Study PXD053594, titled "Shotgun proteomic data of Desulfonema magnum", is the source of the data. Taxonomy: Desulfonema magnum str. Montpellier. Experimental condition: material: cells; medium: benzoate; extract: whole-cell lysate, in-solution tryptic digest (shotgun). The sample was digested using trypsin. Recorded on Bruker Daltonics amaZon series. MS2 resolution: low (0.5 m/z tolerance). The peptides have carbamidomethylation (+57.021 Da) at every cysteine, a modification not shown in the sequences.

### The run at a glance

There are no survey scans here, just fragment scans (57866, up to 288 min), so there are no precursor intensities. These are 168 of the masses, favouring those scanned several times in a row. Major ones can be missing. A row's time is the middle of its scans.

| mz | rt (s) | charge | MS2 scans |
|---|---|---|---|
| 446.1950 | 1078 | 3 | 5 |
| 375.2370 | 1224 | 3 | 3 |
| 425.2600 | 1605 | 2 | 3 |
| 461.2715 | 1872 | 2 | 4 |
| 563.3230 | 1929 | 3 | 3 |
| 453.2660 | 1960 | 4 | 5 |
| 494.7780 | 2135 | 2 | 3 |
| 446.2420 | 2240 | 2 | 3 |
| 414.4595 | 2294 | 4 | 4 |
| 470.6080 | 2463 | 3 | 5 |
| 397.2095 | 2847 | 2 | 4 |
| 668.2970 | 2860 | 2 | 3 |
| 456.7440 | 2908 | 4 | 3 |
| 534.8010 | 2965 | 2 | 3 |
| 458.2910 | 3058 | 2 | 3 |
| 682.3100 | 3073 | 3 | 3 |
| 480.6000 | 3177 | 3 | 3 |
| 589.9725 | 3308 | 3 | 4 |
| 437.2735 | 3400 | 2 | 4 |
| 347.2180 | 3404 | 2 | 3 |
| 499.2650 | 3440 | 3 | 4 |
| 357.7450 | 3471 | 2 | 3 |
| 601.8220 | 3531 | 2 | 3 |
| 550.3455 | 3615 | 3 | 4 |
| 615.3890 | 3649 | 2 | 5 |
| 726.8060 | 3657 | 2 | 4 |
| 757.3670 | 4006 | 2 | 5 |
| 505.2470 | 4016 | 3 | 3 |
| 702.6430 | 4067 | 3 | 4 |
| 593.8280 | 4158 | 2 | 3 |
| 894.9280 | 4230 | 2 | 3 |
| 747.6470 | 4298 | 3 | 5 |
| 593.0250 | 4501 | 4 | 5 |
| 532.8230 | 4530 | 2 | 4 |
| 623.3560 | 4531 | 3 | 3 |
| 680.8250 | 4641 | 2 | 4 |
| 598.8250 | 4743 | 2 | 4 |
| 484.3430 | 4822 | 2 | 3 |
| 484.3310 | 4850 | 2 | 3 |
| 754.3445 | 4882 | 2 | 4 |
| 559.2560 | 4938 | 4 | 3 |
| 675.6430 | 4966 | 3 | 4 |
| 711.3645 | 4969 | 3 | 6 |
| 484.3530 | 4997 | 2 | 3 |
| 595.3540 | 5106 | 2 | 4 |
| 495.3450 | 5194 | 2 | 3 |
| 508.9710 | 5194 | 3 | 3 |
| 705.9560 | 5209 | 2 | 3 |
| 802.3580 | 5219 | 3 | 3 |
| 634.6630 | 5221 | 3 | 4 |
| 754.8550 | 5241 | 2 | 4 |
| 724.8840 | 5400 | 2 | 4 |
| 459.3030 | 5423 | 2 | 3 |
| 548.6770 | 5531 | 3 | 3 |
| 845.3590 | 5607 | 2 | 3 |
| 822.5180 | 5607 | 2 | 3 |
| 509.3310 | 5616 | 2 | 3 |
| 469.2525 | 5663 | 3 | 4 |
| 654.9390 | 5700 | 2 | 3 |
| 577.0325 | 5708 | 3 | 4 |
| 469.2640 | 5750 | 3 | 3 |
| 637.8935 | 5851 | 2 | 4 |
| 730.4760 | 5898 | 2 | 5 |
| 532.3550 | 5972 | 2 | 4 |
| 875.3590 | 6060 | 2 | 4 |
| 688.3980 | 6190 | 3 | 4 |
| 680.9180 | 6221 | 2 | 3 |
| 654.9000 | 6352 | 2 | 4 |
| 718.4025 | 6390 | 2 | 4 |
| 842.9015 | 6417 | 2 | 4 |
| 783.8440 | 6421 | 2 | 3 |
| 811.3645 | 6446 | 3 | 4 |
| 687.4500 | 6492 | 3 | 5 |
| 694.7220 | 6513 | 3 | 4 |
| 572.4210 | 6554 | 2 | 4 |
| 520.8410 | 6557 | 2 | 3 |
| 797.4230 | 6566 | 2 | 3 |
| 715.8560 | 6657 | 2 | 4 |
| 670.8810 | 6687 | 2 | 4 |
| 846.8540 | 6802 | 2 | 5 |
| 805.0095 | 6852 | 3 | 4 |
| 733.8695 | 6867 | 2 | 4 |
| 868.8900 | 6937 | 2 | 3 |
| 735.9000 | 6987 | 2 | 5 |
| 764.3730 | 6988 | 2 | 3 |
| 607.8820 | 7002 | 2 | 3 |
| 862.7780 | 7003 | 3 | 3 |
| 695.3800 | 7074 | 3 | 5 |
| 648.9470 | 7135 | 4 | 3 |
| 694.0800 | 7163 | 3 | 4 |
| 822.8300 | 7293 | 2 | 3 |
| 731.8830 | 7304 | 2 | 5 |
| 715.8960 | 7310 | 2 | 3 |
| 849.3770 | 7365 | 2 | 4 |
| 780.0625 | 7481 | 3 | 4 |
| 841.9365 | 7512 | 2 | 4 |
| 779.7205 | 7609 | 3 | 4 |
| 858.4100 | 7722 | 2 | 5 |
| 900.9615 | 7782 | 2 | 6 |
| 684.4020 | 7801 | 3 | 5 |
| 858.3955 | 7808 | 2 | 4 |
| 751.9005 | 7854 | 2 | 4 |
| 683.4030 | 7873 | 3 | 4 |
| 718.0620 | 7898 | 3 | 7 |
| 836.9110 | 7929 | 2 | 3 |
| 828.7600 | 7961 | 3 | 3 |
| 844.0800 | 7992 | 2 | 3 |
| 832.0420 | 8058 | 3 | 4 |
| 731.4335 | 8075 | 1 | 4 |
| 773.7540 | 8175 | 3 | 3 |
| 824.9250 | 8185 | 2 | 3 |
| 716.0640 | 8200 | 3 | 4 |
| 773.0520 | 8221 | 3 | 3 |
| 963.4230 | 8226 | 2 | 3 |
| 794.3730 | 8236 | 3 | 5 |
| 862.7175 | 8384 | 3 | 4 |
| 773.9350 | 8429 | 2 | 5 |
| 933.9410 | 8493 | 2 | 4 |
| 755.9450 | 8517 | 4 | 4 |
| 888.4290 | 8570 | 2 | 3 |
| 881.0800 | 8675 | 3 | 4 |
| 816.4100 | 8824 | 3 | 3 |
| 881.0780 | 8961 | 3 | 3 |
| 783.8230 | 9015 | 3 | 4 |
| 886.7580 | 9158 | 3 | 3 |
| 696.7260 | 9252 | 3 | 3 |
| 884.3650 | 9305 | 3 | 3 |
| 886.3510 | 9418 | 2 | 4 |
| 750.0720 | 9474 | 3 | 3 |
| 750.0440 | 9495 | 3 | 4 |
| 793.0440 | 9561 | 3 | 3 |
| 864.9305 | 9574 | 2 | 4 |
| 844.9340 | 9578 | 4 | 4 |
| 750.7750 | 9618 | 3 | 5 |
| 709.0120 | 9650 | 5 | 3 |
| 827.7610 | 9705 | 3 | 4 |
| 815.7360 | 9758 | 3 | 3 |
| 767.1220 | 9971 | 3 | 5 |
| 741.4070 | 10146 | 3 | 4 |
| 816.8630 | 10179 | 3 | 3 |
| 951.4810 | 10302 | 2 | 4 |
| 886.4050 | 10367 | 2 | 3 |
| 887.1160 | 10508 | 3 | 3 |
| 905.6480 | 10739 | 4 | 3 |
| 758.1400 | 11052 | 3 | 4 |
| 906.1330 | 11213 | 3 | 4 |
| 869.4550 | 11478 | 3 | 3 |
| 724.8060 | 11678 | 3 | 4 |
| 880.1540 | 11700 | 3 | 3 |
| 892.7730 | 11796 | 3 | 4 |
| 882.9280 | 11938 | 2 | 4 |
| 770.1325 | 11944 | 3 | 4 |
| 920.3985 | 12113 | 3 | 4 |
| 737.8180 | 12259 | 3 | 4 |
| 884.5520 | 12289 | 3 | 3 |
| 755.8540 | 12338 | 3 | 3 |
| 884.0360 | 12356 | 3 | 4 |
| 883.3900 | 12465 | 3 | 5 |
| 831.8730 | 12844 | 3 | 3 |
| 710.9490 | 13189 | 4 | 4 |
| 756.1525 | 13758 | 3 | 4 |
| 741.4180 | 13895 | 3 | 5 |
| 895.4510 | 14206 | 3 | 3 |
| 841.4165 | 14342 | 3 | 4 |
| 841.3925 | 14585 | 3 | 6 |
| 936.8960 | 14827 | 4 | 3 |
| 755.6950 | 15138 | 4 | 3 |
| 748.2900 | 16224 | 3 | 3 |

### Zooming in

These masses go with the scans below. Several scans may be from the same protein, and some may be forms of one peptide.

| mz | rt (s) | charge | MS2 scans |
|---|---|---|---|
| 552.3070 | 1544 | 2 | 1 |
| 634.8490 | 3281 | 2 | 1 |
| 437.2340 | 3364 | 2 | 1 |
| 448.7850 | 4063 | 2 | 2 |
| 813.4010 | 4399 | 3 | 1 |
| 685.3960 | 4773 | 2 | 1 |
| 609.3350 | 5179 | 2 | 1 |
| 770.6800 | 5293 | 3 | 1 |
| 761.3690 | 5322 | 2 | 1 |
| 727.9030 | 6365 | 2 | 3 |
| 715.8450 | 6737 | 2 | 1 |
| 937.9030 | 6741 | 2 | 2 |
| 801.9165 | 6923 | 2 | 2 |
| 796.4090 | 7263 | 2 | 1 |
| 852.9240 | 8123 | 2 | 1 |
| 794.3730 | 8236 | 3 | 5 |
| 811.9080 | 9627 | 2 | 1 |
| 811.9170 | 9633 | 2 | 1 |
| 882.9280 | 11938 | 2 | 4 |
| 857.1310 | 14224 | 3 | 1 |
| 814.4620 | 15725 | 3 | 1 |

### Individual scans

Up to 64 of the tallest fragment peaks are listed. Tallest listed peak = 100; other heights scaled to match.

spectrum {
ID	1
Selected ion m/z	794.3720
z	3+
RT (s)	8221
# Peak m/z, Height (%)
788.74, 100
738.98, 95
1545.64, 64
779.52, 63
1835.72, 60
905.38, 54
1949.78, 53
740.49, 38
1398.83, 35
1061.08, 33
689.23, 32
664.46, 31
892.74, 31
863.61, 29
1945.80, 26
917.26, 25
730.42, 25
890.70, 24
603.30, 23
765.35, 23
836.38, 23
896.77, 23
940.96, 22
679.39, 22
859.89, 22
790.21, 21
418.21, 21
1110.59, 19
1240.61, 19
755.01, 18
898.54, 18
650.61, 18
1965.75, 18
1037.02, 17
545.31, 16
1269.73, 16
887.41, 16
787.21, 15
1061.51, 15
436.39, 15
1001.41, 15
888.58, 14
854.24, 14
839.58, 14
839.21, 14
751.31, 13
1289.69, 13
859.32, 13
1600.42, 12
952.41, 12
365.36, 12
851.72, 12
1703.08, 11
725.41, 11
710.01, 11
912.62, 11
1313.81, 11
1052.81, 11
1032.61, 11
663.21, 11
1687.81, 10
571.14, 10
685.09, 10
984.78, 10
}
Fragment annotation: 365.36 = y3, 436.39 = y4, 664.46 = y6, 779.52 = y7, 836.38 = y8, 1240.61 = y11, 689.23 = y12^2, 738.98 = y13^2, 839.21 = y15^2, 1949.78 = y17, 1032.61 = y18^2, 1061.08 = y19^2, 740.49 = y20^3, 545.31 = b5, 905.38 = b8, 571.14 = b10^2, 1269.73 = b11, 1398.83 = b12, 1545.64 = b13, 859.32 = b15^2, 1945.80 = b17, 418.21 = y4-H2O, 887.41 = b8-H2O, 788.74 = precursor-H2O^3
Rank 1: YPGNLCAEVHQEFGDVEAAFK
Assignment confidence: high
Protein: 4-hydroxybenzoyl-CoA reductase, alpha subunit (hcrA, A0A975BW57)

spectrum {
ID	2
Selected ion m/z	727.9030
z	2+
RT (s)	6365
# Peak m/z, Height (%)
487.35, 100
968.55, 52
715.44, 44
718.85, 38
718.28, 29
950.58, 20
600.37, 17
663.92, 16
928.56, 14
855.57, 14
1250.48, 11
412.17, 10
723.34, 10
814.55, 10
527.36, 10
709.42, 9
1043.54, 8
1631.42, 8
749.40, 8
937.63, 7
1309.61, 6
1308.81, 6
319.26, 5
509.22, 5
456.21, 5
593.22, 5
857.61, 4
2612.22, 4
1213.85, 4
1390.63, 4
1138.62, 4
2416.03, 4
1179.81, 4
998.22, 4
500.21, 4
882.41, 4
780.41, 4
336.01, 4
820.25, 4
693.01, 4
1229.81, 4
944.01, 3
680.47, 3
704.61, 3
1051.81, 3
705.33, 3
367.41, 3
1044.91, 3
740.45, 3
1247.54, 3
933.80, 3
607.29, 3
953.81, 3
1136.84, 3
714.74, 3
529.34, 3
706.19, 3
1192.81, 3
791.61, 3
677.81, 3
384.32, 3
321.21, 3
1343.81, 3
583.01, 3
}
Fragment annotation: 319.26 = y3, 487.35 = y5, 600.37 = y6, 715.44 = y7, 814.55 = y8, 928.56 = y9, 1043.54 = y10, 607.29 = y12^2, 663.92 = y13^2, 412.17 = b5, 527.36 = b6, 740.45 = b8, 855.57 = b9, 968.55 = b10, 1136.84 = b12, 1138.62 = y11-H2O, 509.22 = b6-H2O, 723.34 = b8-NH3, 950.58 = b10-H2O, 384.32 = a5, 718.85 = precursor-H2O^2
Rank 1: AGIGLDNVDIPAATK
Assignment confidence: high
Protein: D-3-phosphoglycerate dehydrogenase (serA2, A0A975GS90)

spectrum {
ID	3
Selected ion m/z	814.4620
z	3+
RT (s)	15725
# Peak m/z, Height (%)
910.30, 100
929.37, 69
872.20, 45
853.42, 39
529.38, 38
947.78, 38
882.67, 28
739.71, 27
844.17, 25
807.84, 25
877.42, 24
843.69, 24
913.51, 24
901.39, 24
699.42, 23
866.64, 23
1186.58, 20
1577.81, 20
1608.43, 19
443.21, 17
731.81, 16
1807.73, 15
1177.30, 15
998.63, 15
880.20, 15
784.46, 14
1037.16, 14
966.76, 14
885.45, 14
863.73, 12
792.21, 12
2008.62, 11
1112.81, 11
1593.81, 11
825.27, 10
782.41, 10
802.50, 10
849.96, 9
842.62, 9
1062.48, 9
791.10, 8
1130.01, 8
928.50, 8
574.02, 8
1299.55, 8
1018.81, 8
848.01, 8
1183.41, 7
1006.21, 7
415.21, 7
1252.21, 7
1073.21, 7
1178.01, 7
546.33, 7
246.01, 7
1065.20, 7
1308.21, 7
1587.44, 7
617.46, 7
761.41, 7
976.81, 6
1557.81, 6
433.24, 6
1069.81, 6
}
Fragment annotation: 246.01 = y2, 529.38 = y5, 877.42 = y8, 574.02 = y11^2, 966.76 = b10, 782.41 = b16^2, 928.50 = b18^2, 1006.21 = b20^2, 761.41 = b8-NH3, 947.78 = b19-H2O^2, 929.37 = y18-H2O^2 or y18-NH3^2
Rank 1: LPGVKAVITSKEAGLVQYGVSPAR as its M+1 isotope
Assignment confidence: low
Protein: 4-hydroxybenzoyl-CoA reductase, alpha subunit (hcrA, A0A975BW57), if the peptide is right

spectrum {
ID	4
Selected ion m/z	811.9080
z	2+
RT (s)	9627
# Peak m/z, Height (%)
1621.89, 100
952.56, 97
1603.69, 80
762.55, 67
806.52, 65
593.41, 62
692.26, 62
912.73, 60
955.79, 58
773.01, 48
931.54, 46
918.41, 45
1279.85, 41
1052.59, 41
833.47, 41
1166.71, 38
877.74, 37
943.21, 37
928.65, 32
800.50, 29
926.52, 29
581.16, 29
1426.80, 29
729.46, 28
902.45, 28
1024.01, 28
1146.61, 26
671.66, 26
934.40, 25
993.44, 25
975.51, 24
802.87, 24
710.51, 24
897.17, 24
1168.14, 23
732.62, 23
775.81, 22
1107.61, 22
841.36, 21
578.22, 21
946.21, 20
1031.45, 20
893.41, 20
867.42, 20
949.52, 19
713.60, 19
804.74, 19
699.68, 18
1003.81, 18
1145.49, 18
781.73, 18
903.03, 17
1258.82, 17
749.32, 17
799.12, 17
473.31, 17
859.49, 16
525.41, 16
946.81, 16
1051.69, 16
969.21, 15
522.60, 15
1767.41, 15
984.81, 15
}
Fragment annotation: 593.41 = y5, 692.26 = y6, 952.56 = y8, 1051.69 = y9, 1166.71 = y10, 1279.85 = y11, 1426.80 = y12, 762.55 = y13^2, 800.50 = b7, 931.54 = b8, 1258.82 = b11, 806.52 = y7-NH3, 802.87 = precursor-H2O^2
Rank 1: VPFLDVEMVDISMK
Assignment confidence: high
Protein: asparagine synthase (glutamine-hydrolyzing) (asnB1, A0A975BGW6)

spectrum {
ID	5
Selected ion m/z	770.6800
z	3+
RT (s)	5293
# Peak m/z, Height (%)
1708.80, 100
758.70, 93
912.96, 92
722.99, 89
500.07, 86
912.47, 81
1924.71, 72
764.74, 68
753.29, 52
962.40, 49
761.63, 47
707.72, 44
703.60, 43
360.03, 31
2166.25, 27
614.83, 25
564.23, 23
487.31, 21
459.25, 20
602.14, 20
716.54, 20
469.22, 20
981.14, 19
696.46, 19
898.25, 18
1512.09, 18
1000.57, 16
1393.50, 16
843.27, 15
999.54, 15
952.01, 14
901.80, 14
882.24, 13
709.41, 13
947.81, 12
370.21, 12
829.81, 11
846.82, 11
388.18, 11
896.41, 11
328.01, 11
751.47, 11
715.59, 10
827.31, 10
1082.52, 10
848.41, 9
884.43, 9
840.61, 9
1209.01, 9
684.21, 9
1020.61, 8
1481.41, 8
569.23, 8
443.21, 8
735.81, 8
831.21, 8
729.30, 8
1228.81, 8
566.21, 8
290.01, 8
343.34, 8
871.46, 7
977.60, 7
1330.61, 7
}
Fragment annotation: 459.25 = y4, 716.54 = y6, 999.54 = y9, 564.23 = y10^2, 1228.81 = y11, 614.83 = y11^2, 707.72 = y12^2, 1708.80 = y14, 912.47 = y15^2, 962.40 = y16^2, 2166.25 = y18, 722.99 = y18^3, 388.18 = b4, 487.31 = b5, 602.14 = b6, 896.41 = b8, 569.23 = y5-H2O, 827.31 = y7-H2O, 884.43 = y8-H2O, 370.21 = b4-H2O, 469.22 = b5-H2O, 1082.52 = b9 or b19^2, 764.74 = precursor-H2O^3
Rank 1: GSGWVDYMWTKPGEEKPSQK
Assignment confidence: high
Protein: Double cache domain-containing protein (dnm_090360, A0A975BX67)

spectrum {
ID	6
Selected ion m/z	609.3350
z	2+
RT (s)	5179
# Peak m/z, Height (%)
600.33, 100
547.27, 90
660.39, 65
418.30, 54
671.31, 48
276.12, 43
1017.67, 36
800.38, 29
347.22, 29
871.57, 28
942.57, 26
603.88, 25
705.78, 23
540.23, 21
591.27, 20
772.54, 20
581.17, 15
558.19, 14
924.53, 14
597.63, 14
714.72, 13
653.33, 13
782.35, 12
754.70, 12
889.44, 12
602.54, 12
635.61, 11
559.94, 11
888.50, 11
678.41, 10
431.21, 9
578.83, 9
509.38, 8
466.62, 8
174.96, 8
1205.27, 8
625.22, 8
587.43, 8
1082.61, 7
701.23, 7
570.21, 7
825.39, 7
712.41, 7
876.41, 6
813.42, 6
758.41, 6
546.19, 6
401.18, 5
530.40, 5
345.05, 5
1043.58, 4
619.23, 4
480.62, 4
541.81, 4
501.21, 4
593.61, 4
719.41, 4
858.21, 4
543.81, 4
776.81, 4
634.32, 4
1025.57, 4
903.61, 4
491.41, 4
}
Fragment annotation: 174.96 = y1, 276.12 = y2, 347.22 = y3, 418.30 = y4, 547.27 = y5, 660.39 = y6, 888.50 = y8, 1017.67 = y9, 509.38 = y9^2, 559.94 = y10^2, 558.19 = b5, 671.31 = b6, 800.38 = b7, 871.57 = b8, 942.57 = b9, 1043.58 = b10, 401.18 = y4-NH3, 540.23 = b5-H2O, 653.33 = b6-H2O, 782.35 = b7-H2O, 924.53 = b9-H2O, 1025.57 = b10-H2O, 600.33 = precursor-H2O^2
Rank 1: VTEDLLEAATR
Assignment confidence: high
Protein: D-3-phosphoglycerate dehydrogenase (serA2, A0A975GS90)

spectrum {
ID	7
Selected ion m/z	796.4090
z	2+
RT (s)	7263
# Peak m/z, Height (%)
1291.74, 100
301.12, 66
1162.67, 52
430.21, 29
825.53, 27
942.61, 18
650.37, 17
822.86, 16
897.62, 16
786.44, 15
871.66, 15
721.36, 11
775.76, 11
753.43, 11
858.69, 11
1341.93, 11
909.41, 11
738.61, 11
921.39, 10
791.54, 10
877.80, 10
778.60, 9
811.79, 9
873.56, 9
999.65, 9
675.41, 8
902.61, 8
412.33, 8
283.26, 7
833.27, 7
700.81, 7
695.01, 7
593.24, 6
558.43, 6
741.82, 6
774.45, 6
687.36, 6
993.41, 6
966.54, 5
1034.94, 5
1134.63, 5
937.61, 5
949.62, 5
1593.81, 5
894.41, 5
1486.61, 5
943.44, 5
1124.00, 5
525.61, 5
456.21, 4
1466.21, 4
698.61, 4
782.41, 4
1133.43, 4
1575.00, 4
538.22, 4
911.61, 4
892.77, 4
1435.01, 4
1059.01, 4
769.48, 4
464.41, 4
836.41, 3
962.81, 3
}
Fragment annotation: 301.12 = y3, 430.21 = y4, 593.24 = y5, 650.37 = y6, 721.36 = y7, 921.39 = y9, 558.43 = b5, 871.66 = b8, 942.61 = b9, 999.65 = b10, 1162.67 = b11, 1291.74 = b12, 283.26 = y3-H2O, 412.33 = y4-H2O, 774.45 = y8-H2O, 782.41 = b7-H2O, 1134.63 = a11, 943.44 = b9 13C
Rank 1: LIMEAIEAAGYEPGK
Assignment confidence: high
Protein: Enolase (eno, A0A975GL54)

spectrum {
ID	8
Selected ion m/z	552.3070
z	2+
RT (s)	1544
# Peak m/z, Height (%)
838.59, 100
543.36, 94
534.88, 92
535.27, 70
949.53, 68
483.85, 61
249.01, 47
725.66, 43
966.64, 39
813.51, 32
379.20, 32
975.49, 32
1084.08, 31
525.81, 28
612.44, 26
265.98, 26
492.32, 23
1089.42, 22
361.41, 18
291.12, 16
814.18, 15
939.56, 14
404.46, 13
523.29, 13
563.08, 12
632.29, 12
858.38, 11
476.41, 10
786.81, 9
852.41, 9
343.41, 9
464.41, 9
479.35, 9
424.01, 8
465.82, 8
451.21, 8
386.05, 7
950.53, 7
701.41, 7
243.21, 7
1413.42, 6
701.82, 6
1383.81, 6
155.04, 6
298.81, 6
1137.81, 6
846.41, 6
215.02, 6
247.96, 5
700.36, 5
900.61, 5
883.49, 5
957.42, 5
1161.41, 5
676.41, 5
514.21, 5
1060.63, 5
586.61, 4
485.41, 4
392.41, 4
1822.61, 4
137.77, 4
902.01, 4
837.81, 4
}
Fragment annotation: 291.12 = y3, 404.46 = y4, 612.44 = y6, 725.66 = y7, 838.59 = y8, 966.64 = y9, 483.85 = y9^2, 265.98 = b2, 379.20 = b3, 492.32 = b4, 563.08 = b5, 700.36 = b6, 813.51 = b7, 900.61 = b8, 957.42 = b9, 479.35 = b9^2, 523.29 = y5-H2O, 949.53 = y9-NH3, 247.96 = b2-H2O, 249.01 = b2-NH3, 361.41 = b3-H2O, 883.49 = b8-NH3, 939.56 = b9-H2O, 464.41 = a4, 543.36 = precursor-H2O^2, 950.53 = y9-NH3 13C
Rank 1: HQILAHISGK
Assignment confidence: high
Protein: Translation initiation factor IF-1 (infA, A0A975GL24)

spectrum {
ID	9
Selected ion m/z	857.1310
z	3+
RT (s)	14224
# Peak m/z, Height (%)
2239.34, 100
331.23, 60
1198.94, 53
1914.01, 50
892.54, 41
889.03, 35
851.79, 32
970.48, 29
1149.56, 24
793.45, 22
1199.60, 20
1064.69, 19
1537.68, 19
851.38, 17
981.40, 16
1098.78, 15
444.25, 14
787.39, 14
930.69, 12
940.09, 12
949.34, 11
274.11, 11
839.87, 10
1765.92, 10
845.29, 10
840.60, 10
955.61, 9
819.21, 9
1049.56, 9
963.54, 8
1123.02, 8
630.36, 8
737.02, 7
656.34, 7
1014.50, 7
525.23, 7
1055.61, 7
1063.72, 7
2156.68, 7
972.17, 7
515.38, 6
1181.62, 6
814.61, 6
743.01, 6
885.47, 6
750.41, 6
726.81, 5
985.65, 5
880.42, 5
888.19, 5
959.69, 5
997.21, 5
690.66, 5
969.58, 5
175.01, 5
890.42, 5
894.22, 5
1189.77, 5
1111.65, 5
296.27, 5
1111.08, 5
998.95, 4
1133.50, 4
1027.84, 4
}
Fragment annotation: 175.01 = y1, 274.11 = y2, 331.23 = y3, 444.25 = y4, 515.38 = y5, 630.36 = y6, 793.45 = y7, 892.54 = y8, 963.54 = y9, 1914.01 = y18, 1014.50 = y19^2, 1049.56 = y20^2, 656.34 = b7, 787.39 = b8, 985.65 = b10, 1098.78 = b11, 690.66 = b14^2, 839.87 = b17^2, 889.03 = b18^2, 970.48 = b19^2, 1063.72 = b21^2, 2239.34 = b22, 1765.92 = y17-NH3, 525.23 = b6-H2O, 1111.08 = b22-H2O^2, 851.38 = precursor-H2O^3
Rank 1: EVGEGAIMPTIPAILNAVYDAIGVR
Assignment confidence: high
Protein: 4-hydroxybenzoyl-CoA reductase, alpha subunit (hcrA, A0A975BW57)

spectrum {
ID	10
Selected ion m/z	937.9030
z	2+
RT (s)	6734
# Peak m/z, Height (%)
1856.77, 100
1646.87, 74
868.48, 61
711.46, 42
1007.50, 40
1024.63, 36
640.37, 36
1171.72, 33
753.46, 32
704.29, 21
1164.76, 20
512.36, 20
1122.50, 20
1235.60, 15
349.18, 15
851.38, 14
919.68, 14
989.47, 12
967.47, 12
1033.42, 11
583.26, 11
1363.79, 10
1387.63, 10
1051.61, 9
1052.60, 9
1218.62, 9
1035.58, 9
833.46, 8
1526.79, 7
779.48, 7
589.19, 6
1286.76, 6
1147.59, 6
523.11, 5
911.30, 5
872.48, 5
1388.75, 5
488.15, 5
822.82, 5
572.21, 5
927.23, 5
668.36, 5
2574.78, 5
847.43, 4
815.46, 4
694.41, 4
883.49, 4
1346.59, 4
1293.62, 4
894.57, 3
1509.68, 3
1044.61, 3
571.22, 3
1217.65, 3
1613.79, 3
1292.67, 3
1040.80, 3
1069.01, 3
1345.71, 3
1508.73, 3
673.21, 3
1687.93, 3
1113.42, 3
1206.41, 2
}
Fragment annotation: 349.18 = y3, 512.36 = y4, 583.26 = y5, 640.37 = y6, 753.46 = y7, 868.48 = y8, 967.47 = y9, 1024.63 = y10, 1171.72 = y11, 1286.76 = y12, 1387.63 = y13, 694.41 = y13^2, 1646.87 = y16, 488.15 = b5, 589.19 = b6, 704.29 = b7, 851.38 = b8, 1007.50 = b10, 1122.50 = b11, 1235.60 = b12, 1292.67 = b13, 1363.79 = b14, 1526.79 = b15, 1613.79 = b16, 571.22 = b6-H2O, 572.21 = b6-NH3, 833.46 = b8-H2O, 989.47 = b10-H2O, 1217.65 = b12-H2O, 1218.62 = b12-NH3, 1345.71 = b14-H2O, 1346.59 = b14-NH3, 1508.73 = b15-H2O, 1509.68 = b15-NH3, 1388.75 = y13 13C
Rank 1: VESGDTDFGVDLGAYSSR
Assignment confidence: high
Protein: 4-hydroxybenzoyl-CoA reductase, alpha subunit (hcrA, A0A975BW57)

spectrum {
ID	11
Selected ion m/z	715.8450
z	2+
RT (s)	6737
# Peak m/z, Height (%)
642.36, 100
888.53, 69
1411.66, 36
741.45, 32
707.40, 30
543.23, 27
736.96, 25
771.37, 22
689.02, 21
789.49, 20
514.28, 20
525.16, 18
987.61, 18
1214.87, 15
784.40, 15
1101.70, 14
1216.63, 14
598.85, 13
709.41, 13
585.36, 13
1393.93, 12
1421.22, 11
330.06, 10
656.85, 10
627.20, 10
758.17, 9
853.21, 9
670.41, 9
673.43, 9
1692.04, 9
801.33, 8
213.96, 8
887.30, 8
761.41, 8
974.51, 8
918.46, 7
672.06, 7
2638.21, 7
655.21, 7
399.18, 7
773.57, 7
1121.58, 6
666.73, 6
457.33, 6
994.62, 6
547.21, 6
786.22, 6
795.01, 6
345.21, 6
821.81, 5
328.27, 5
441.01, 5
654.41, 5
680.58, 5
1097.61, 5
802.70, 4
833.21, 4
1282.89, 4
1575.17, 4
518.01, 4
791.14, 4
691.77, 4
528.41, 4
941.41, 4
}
Fragment annotation: 457.33 = y3, 514.28 = y4, 585.36 = y5, 642.36 = y6, 741.45 = y7, 888.53 = y8, 987.61 = y9, 543.23 = b5, 789.49 = b7, 974.51 = b10, 1121.58 = b11, 525.16 = b5-H2O, 673.43 = b6-NH3, 771.37 = b7-H2O, 761.41 = a7
Rank 1: VNDDVFVGAGFYK
Assignment confidence: high
Protein: Double cache domain-containing protein (dnm_090360, A0A975BX67)

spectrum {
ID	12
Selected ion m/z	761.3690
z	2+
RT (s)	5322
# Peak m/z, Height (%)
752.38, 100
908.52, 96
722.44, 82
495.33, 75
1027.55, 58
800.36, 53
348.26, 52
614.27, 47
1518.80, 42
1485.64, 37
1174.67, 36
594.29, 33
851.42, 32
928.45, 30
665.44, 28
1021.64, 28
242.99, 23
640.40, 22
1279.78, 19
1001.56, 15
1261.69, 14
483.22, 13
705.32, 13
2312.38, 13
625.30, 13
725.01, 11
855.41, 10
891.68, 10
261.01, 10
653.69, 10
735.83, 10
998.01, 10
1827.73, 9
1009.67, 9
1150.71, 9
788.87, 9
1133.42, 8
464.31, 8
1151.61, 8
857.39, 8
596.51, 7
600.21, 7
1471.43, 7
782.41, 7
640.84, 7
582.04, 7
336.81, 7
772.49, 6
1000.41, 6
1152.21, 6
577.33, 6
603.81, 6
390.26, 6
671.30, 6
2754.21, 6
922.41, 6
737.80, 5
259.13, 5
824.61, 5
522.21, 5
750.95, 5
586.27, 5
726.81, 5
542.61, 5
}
Fragment annotation: 348.26 = y3, 495.33 = y4, 594.29 = y5, 665.44 = y6, 722.44 = y7, 851.42 = y8, 908.52 = y9, 1021.64 = y10, 1150.71 = y11, 1279.78 = y12, 640.40 = y12^2, 614.27 = b5, 671.30 = b6, 800.36 = b7, 857.39 = b8, 928.45 = b9, 1027.55 = b10, 1174.67 = b11, 1261.69 = b12, 577.33 = y5-NH3, 483.22 = b4-H2O, 596.51 = b5-H2O, 782.41 = b7-H2O, 1009.67 = b10-H2O, 586.27 = a5, 772.49 = a7, 705.32 = y7-NH3 or y13^2, 752.38 = precursor-H2O^2, 1151.61 = y11 13C
Rank 1: IEEELGEGAVFSNK
Assignment confidence: high
Protein: Enolase (eno, A0A975GL54)

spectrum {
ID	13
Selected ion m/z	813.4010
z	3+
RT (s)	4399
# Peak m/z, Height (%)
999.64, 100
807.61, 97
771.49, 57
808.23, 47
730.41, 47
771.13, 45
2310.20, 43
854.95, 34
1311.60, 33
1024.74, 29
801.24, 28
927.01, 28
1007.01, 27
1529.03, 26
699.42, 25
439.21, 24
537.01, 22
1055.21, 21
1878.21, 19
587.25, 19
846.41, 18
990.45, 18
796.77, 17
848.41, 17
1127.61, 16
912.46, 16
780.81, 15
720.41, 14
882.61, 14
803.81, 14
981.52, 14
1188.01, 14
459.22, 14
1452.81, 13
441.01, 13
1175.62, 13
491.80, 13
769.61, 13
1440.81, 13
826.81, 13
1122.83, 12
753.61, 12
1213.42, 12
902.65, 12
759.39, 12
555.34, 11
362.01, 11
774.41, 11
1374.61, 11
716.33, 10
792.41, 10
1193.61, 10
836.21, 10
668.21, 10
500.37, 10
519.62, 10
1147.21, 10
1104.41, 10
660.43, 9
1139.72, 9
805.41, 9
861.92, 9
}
Compared with scan 5, the neutral mass is about 128.16 Da heavier. Shared peaks include scan 5's y4, y6, y9 and y15^2. Shifted by that mass: scan 5's b6 to 730.41 (b7 here), b8 to 1024.74 (b9 here).
Fragment annotation: 362.01 = y3, 459.22 = y4, 587.25 = y5, 716.33 = y6, 902.65 = y8, 999.64 = y9, 500.37 = y9^2, 1127.61 = y10, 854.95 = y14^2, 912.46 = y15^2, 1055.21 = y17^2, 2310.20 = y20, 771.13 = y20^3, 730.41 = b7, 1024.74 = b9, 1311.60 = b11, 720.41 = b12^2, 861.92 = b15^2, 990.45 = b17^2, 555.34 = y10-H2O^2, 981.52 = y9-H2O or b17-H2O^2, 807.61 = precursor-H2O^3
Rank 1: KGSGWVDYMWTKPGEEKPSQK
Assignment confidence: high
Protein: Double cache domain-containing protein (dnm_090360, A0A975BX67)

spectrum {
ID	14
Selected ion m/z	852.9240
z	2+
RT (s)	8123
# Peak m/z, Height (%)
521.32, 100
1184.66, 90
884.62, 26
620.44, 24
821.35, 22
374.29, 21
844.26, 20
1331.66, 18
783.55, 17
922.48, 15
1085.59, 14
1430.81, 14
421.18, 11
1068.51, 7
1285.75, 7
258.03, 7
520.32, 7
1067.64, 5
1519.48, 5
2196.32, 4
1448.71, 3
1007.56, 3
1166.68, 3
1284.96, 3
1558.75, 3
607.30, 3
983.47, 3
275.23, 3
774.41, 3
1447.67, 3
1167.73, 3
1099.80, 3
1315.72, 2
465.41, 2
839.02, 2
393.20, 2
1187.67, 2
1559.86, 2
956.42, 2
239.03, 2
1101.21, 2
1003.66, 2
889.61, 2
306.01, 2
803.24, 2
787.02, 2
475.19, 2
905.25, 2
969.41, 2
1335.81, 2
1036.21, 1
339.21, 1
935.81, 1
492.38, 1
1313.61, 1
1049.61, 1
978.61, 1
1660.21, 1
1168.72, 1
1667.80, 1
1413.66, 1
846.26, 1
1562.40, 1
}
Fragment annotation: 275.23 = y2, 374.29 = y3, 521.32 = y4, 620.44 = y5, 783.55 = y6, 884.62 = y7, 1447.67 = y12, 258.03 = b3, 421.18 = b4, 520.32 = b5, 607.30 = b6, 821.35 = b8, 922.48 = b9, 1085.59 = b10, 1184.66 = b11, 1331.66 = b12, 1558.75 = b14, 1067.64 = b10-H2O, 1068.51 = b10-NH3, 1166.68 = b11-H2O, 393.20 = a4, 1430.81 = b13 or y12-NH3, 844.26 = precursor-H2O^2, 1559.86 = b14 13C
Rank 1: DAAYVSDVTYVFVQK
Assignment confidence: high
Protein: Double cache domain-containing protein (dnm_090360, A0A975BX67)

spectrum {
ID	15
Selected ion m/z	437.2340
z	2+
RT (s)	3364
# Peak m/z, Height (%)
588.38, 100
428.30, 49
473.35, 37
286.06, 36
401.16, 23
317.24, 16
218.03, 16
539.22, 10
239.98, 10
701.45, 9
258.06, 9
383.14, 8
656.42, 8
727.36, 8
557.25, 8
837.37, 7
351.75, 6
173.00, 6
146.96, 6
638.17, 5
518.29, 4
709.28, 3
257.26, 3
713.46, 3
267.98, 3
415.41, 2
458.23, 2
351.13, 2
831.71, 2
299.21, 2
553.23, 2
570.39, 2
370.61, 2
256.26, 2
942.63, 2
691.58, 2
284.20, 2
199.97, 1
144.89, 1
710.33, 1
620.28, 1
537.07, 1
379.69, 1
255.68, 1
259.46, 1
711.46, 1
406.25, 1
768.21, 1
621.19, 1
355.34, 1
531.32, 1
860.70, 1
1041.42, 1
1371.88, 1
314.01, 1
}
Fragment annotation: 146.96 = y1, 218.03 = y2, 317.24 = y3, 473.35 = y5, 588.38 = y6, 701.45 = y7, 351.13 = y7^2, 173.00 = b2, 286.06 = b3, 401.16 = b4, 458.23 = b5, 557.25 = b6, 656.42 = b7, 727.36 = b8, 267.98 = b3-H2O, 383.14 = b4-H2O, 539.22 = b6-H2O, 638.17 = b7-H2O, 709.28 = b8-H2O, 258.06 = a3, 428.30 = precursor-H2O^2, 710.33 = b8-H2O 13C
Rank 1: DGLDGVVAK
Assignment confidence: high
Protein: Double cache domain-containing protein (dnm_090360, A0A975BX67)

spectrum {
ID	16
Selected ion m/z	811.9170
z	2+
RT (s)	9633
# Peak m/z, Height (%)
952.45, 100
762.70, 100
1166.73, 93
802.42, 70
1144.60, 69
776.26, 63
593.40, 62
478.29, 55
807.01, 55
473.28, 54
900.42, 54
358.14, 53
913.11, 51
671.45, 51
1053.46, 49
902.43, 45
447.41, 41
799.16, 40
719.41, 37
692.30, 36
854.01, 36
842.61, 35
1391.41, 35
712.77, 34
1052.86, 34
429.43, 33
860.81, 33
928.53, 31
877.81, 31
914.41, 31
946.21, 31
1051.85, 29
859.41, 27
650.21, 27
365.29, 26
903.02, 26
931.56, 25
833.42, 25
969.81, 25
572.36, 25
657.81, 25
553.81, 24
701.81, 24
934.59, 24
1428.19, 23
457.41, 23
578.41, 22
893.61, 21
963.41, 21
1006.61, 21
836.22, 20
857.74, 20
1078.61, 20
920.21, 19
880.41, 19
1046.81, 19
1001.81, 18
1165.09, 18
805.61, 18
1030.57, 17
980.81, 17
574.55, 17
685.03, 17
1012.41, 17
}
Same precursor as scan 4 and at about the same time. The peaks in common include that scan's b8, y5, y6, y8, y10 and y13^2.
Fragment annotation: 365.29 = y3, 478.29 = y4, 593.40 = y5, 692.30 = y6, 952.45 = y8, 1166.73 = y10, 762.70 = y13^2, 457.41 = b4, 572.36 = b5, 671.45 = b6, 931.56 = b8, 1030.57 = b9, 802.42 = precursor-H2O^2
Rank 1: VPFLDVEMVDISMK
Assignment confidence: high
Protein: asparagine synthase (glutamine-hydrolyzing) (asnB1, A0A975BGW6)

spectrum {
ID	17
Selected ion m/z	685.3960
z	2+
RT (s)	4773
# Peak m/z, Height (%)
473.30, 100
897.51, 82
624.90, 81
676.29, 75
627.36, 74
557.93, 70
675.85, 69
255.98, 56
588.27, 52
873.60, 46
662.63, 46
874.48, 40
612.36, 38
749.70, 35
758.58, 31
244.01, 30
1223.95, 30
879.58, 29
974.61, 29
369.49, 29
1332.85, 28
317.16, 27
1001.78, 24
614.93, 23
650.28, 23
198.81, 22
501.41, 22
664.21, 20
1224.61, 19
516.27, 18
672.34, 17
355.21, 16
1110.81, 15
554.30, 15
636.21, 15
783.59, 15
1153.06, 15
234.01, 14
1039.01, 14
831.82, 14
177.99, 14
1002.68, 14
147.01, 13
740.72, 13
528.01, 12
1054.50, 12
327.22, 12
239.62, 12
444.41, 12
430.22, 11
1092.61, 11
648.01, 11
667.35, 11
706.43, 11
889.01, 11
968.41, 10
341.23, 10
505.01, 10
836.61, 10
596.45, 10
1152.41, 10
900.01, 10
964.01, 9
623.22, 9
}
Relative to scan 15, the neutral mass is about 496.32 Da heavier. Shared peaks include that scan's y1, y3, y5 and y6. Shifted by that mass: scan 15's b4 to 897.51 (b9 here).
Fragment annotation: 147.01 = y1, 317.16 = y3, 473.30 = y5, 588.27 = y6, 758.58 = y8, 873.60 = y9, 1001.78 = y10, 501.41 = y10^2, 557.93 = y11^2, 255.98 = b3, 369.49 = b4, 612.36 = b6, 897.51 = b9, 879.58 = b9-H2O, 341.23 = a4, 676.29 = precursor-H2O^2, 1002.68 = y10 13C
Rank 1: AAILKDGLDGVVAK
Assignment confidence: high
Protein: Double cache domain-containing protein (dnm_090360, A0A975BX67)

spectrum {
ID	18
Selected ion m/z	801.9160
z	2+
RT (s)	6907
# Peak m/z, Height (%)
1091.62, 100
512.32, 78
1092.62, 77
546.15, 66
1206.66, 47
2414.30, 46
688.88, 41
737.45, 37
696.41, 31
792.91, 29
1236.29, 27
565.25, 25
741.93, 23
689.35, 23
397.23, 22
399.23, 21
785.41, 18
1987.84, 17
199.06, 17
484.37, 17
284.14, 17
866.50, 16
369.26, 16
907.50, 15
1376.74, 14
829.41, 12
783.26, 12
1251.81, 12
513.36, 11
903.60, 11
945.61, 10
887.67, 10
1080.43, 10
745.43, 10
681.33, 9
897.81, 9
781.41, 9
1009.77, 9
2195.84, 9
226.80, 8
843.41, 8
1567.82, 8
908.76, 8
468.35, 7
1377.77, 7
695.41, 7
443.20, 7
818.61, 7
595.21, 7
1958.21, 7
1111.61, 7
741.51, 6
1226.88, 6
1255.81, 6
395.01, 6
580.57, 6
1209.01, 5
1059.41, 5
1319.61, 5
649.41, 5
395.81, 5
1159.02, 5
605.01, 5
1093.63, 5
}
Fragment annotation: 565.25 = y5, 696.41 = y6, 866.50 = y8, 1091.62 = y11, 546.15 = y11^2, 1206.66 = y12, 1319.61 = y13, 1376.74 = y14, 688.88 = y14^2, 745.43 = y15^2, 284.14 = b3, 397.23 = b4, 512.32 = b5, 737.45 = b8, 907.50 = b10, 1226.88 = b13, 649.41 = b7-NH3, 199.06 = a2, 369.26 = a4, 484.37 = a5, 792.91 = precursor-H2O^2, 513.36 = b5 13C, 1092.62 = y11 13C, 1377.77 = y14 13C
Rank 1: IIGIDPGAGIMSTTEK
Assignment confidence: high
Protein: Glycine betaine/proline betaine transport system, substrate-binding protein (dnm_029830, A0A975BK36)

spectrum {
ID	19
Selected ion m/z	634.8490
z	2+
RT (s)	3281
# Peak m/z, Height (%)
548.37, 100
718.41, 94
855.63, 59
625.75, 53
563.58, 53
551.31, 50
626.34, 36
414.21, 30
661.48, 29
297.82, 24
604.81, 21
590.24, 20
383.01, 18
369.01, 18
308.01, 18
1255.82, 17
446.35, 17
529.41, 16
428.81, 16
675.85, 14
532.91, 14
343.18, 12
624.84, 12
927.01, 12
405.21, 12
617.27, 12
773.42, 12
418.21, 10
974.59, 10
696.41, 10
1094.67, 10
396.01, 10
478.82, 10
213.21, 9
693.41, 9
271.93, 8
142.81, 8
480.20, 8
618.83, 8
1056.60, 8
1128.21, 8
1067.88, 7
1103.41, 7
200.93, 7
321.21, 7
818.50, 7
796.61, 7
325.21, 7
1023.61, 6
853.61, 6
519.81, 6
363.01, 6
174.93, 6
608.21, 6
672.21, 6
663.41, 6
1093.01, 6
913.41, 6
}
Fragment annotation: 548.37 = y4, 661.48 = y5, 718.41 = y6, 855.63 = y7, 563.58 = y10^2, 343.18 = b4, 414.21 = b5, 551.31 = b6, 608.21 = b7, 818.50 = b9, 1094.67 = b11, 321.21 = y2-NH3, 325.21 = b4-H2O, 590.24 = b7-H2O, 913.41 = b10-H2O, 693.41 = a8, 625.75 = precursor-H2O^2
Rank 1: AAAEAHGLPLYR
Assignment confidence: high
Protein: Enolase (eno, A0A975GL54)

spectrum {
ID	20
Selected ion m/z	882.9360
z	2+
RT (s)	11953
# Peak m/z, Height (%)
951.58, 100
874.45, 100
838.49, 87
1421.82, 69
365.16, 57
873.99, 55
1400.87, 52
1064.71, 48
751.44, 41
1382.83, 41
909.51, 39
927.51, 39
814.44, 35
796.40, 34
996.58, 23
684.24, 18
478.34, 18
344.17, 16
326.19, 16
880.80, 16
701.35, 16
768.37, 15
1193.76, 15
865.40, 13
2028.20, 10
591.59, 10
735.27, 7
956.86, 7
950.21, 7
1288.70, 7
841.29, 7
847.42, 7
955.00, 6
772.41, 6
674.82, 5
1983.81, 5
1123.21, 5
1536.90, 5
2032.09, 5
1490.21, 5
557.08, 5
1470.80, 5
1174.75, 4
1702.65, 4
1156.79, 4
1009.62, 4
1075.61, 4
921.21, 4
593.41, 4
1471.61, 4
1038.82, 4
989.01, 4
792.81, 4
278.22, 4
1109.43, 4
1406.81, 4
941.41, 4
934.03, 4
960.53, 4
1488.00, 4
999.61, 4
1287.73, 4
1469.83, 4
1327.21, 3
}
Fragment annotation: 278.22 = y2, 365.16 = y3, 478.34 = y4, 591.59 = y5, 751.44 = y6, 838.49 = y7, 951.58 = y8, 1064.71 = y9, 1193.76 = y10, 1421.82 = y12, 768.37 = y13^2, 847.42 = y15^2, 344.17 = b4, 701.35 = b7, 814.44 = b8, 927.51 = b9, 1174.75 = b11, 1287.73 = b12, 1400.87 = b13, 326.19 = b4-H2O, 684.24 = b7-NH3, 796.40 = b8-H2O, 909.51 = b9-H2O, 996.58 = b10-H2O, 1382.83 = b13-H2O, 1469.83 = b14-H2O, 1470.80 = b14-NH3, 873.99 = precursor-H2O^2, 1471.61 = b14-NH3 13C
Rank 1: AGTNPMEIISCLLSMK
Assignment confidence: high
Protein: 4-hydroxybenzoyl-CoA reductase, alpha subunit (hcrA, A0A975BW57)

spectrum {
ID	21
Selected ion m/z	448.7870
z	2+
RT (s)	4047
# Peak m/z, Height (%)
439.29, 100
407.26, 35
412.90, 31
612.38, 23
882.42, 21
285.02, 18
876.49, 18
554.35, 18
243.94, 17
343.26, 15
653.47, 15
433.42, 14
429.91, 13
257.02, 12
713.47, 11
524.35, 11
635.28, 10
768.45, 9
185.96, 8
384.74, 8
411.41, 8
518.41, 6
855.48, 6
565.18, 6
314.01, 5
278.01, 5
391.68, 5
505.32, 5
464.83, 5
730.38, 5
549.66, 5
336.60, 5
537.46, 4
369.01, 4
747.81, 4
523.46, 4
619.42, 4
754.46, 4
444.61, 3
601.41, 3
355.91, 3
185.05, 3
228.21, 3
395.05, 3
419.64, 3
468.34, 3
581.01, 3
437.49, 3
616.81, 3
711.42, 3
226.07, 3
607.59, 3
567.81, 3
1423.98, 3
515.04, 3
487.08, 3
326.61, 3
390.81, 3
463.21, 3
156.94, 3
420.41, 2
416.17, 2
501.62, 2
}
Fragment annotation: 243.94 = y2, 343.26 = y3, 612.38 = y6, 711.42 = y7, 768.45 = y8, 384.74 = y8^2, 185.96 = b3, 285.02 = b4, 554.35 = b7, 653.47 = b8, 226.07 = y2-H2O, 635.28 = b8-H2O, 257.02 = a4, 439.29 = precursor-H2O^2
Rank 1: GAGVGLVVPK
Assignment confidence: high
Protein: Glycine betaine/proline betaine transport system, substrate-binding protein (dnm_029830, A0A975BK36)

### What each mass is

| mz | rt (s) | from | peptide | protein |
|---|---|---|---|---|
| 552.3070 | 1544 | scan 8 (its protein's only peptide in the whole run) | HQILAHISGK | infA (rests on one peptide) |
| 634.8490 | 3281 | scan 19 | AAAEAHGLPLYR | eno |
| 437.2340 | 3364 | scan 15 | DGLDGVVAK | Double cache domain-containing protein (A0A975BX67) |
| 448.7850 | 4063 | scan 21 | GAGVGLVVPK | Glycine betaine/proline betaine transport system, substrate-binding protein (A0A975BK36) |
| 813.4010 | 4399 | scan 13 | KGSGWVDYMWTKPGEEKPSQK | Double cache domain-containing protein (A0A975BX67) |
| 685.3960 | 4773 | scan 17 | AAILKDGLDGVVAK | Double cache domain-containing protein (A0A975BX67) |
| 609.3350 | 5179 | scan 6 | VTEDLLEAATR | serA2 |
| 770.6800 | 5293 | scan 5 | GSGWVDYMWTKPGEEKPSQK | Double cache domain-containing protein (A0A975BX67) |
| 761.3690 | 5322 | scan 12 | IEEELGEGAVFSNK | eno |
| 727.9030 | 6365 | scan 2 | AGIGLDNVDIPAATK | serA2 |
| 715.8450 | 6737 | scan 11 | VNDDVFVGAGFYK | Double cache domain-containing protein (A0A975BX67) |
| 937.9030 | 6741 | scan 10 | VESGDTDFGVDLGAYSSR | hcrA |
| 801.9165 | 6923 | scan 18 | IIGIDPGAGIMSTTEK | Glycine betaine/proline betaine transport system, substrate-binding protein (A0A975BK36) |
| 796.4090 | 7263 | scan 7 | LIMEAIEAAGYEPGK | eno |
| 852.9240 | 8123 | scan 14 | DAAYVSDVTYVFVQK | Double cache domain-containing protein (A0A975BX67) |
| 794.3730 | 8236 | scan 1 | YPGNLCAEVHQEFGDVEAAFK | hcrA |
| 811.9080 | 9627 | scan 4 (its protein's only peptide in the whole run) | VPFLDVEMVDISMK | asnB1 (rests on one peptide) |
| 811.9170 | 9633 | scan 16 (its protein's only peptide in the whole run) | VPFLDVEMVDISMK | asnB1 (rests on one peptide) |
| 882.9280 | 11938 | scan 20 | AGTNPMEIISCLLSMK | hcrA |
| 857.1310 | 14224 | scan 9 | EVGEGAIMPTIPAILNAVYDAIGVR | hcrA |
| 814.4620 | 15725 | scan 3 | LPGVKAVITSKEAGLVQYGVSPAR as its M+1 isotope (only a guess) | hcrA, if the peptide is right |

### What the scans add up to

- Scans 1, 9, 10 and 20: 4 peptides of 4-hydroxybenzoyl-CoA reductase, alpha subunit (hcrA, A0A975BW57). These scans cover residues 148-168, 245-260, 502-519 and 739-763 of its 786 residues. Scan 3 may belong here too.
- Scans 2 and 6: 2 peptides of D-3-phosphoglycerate dehydrogenase (serA2, A0A975GS90). These scans cover residues 54-64 and 71-85 of its 526 residues.
- Scans 5, 11, 13, 14, 15 and 17: 6 peptides of Double cache domain-containing protein (dnm_090360, A0A975BX67). These scans cover residues 41-54, 59-73, 114-134 and 141-153 of its 153 residues.
- Scans 7, 12 and 19: 3 peptides of Enolase (eno, A0A975GL54). These scans cover residues 121-132, 221-235 and 406-419 of its 426 residues.
- Scans 18 and 21: 2 peptides of Glycine betaine/proline betaine transport system, substrate-binding protein (dnm_029830, A0A975BK36). These scans cover residues 110-119 and 140-155 of its 284 residues.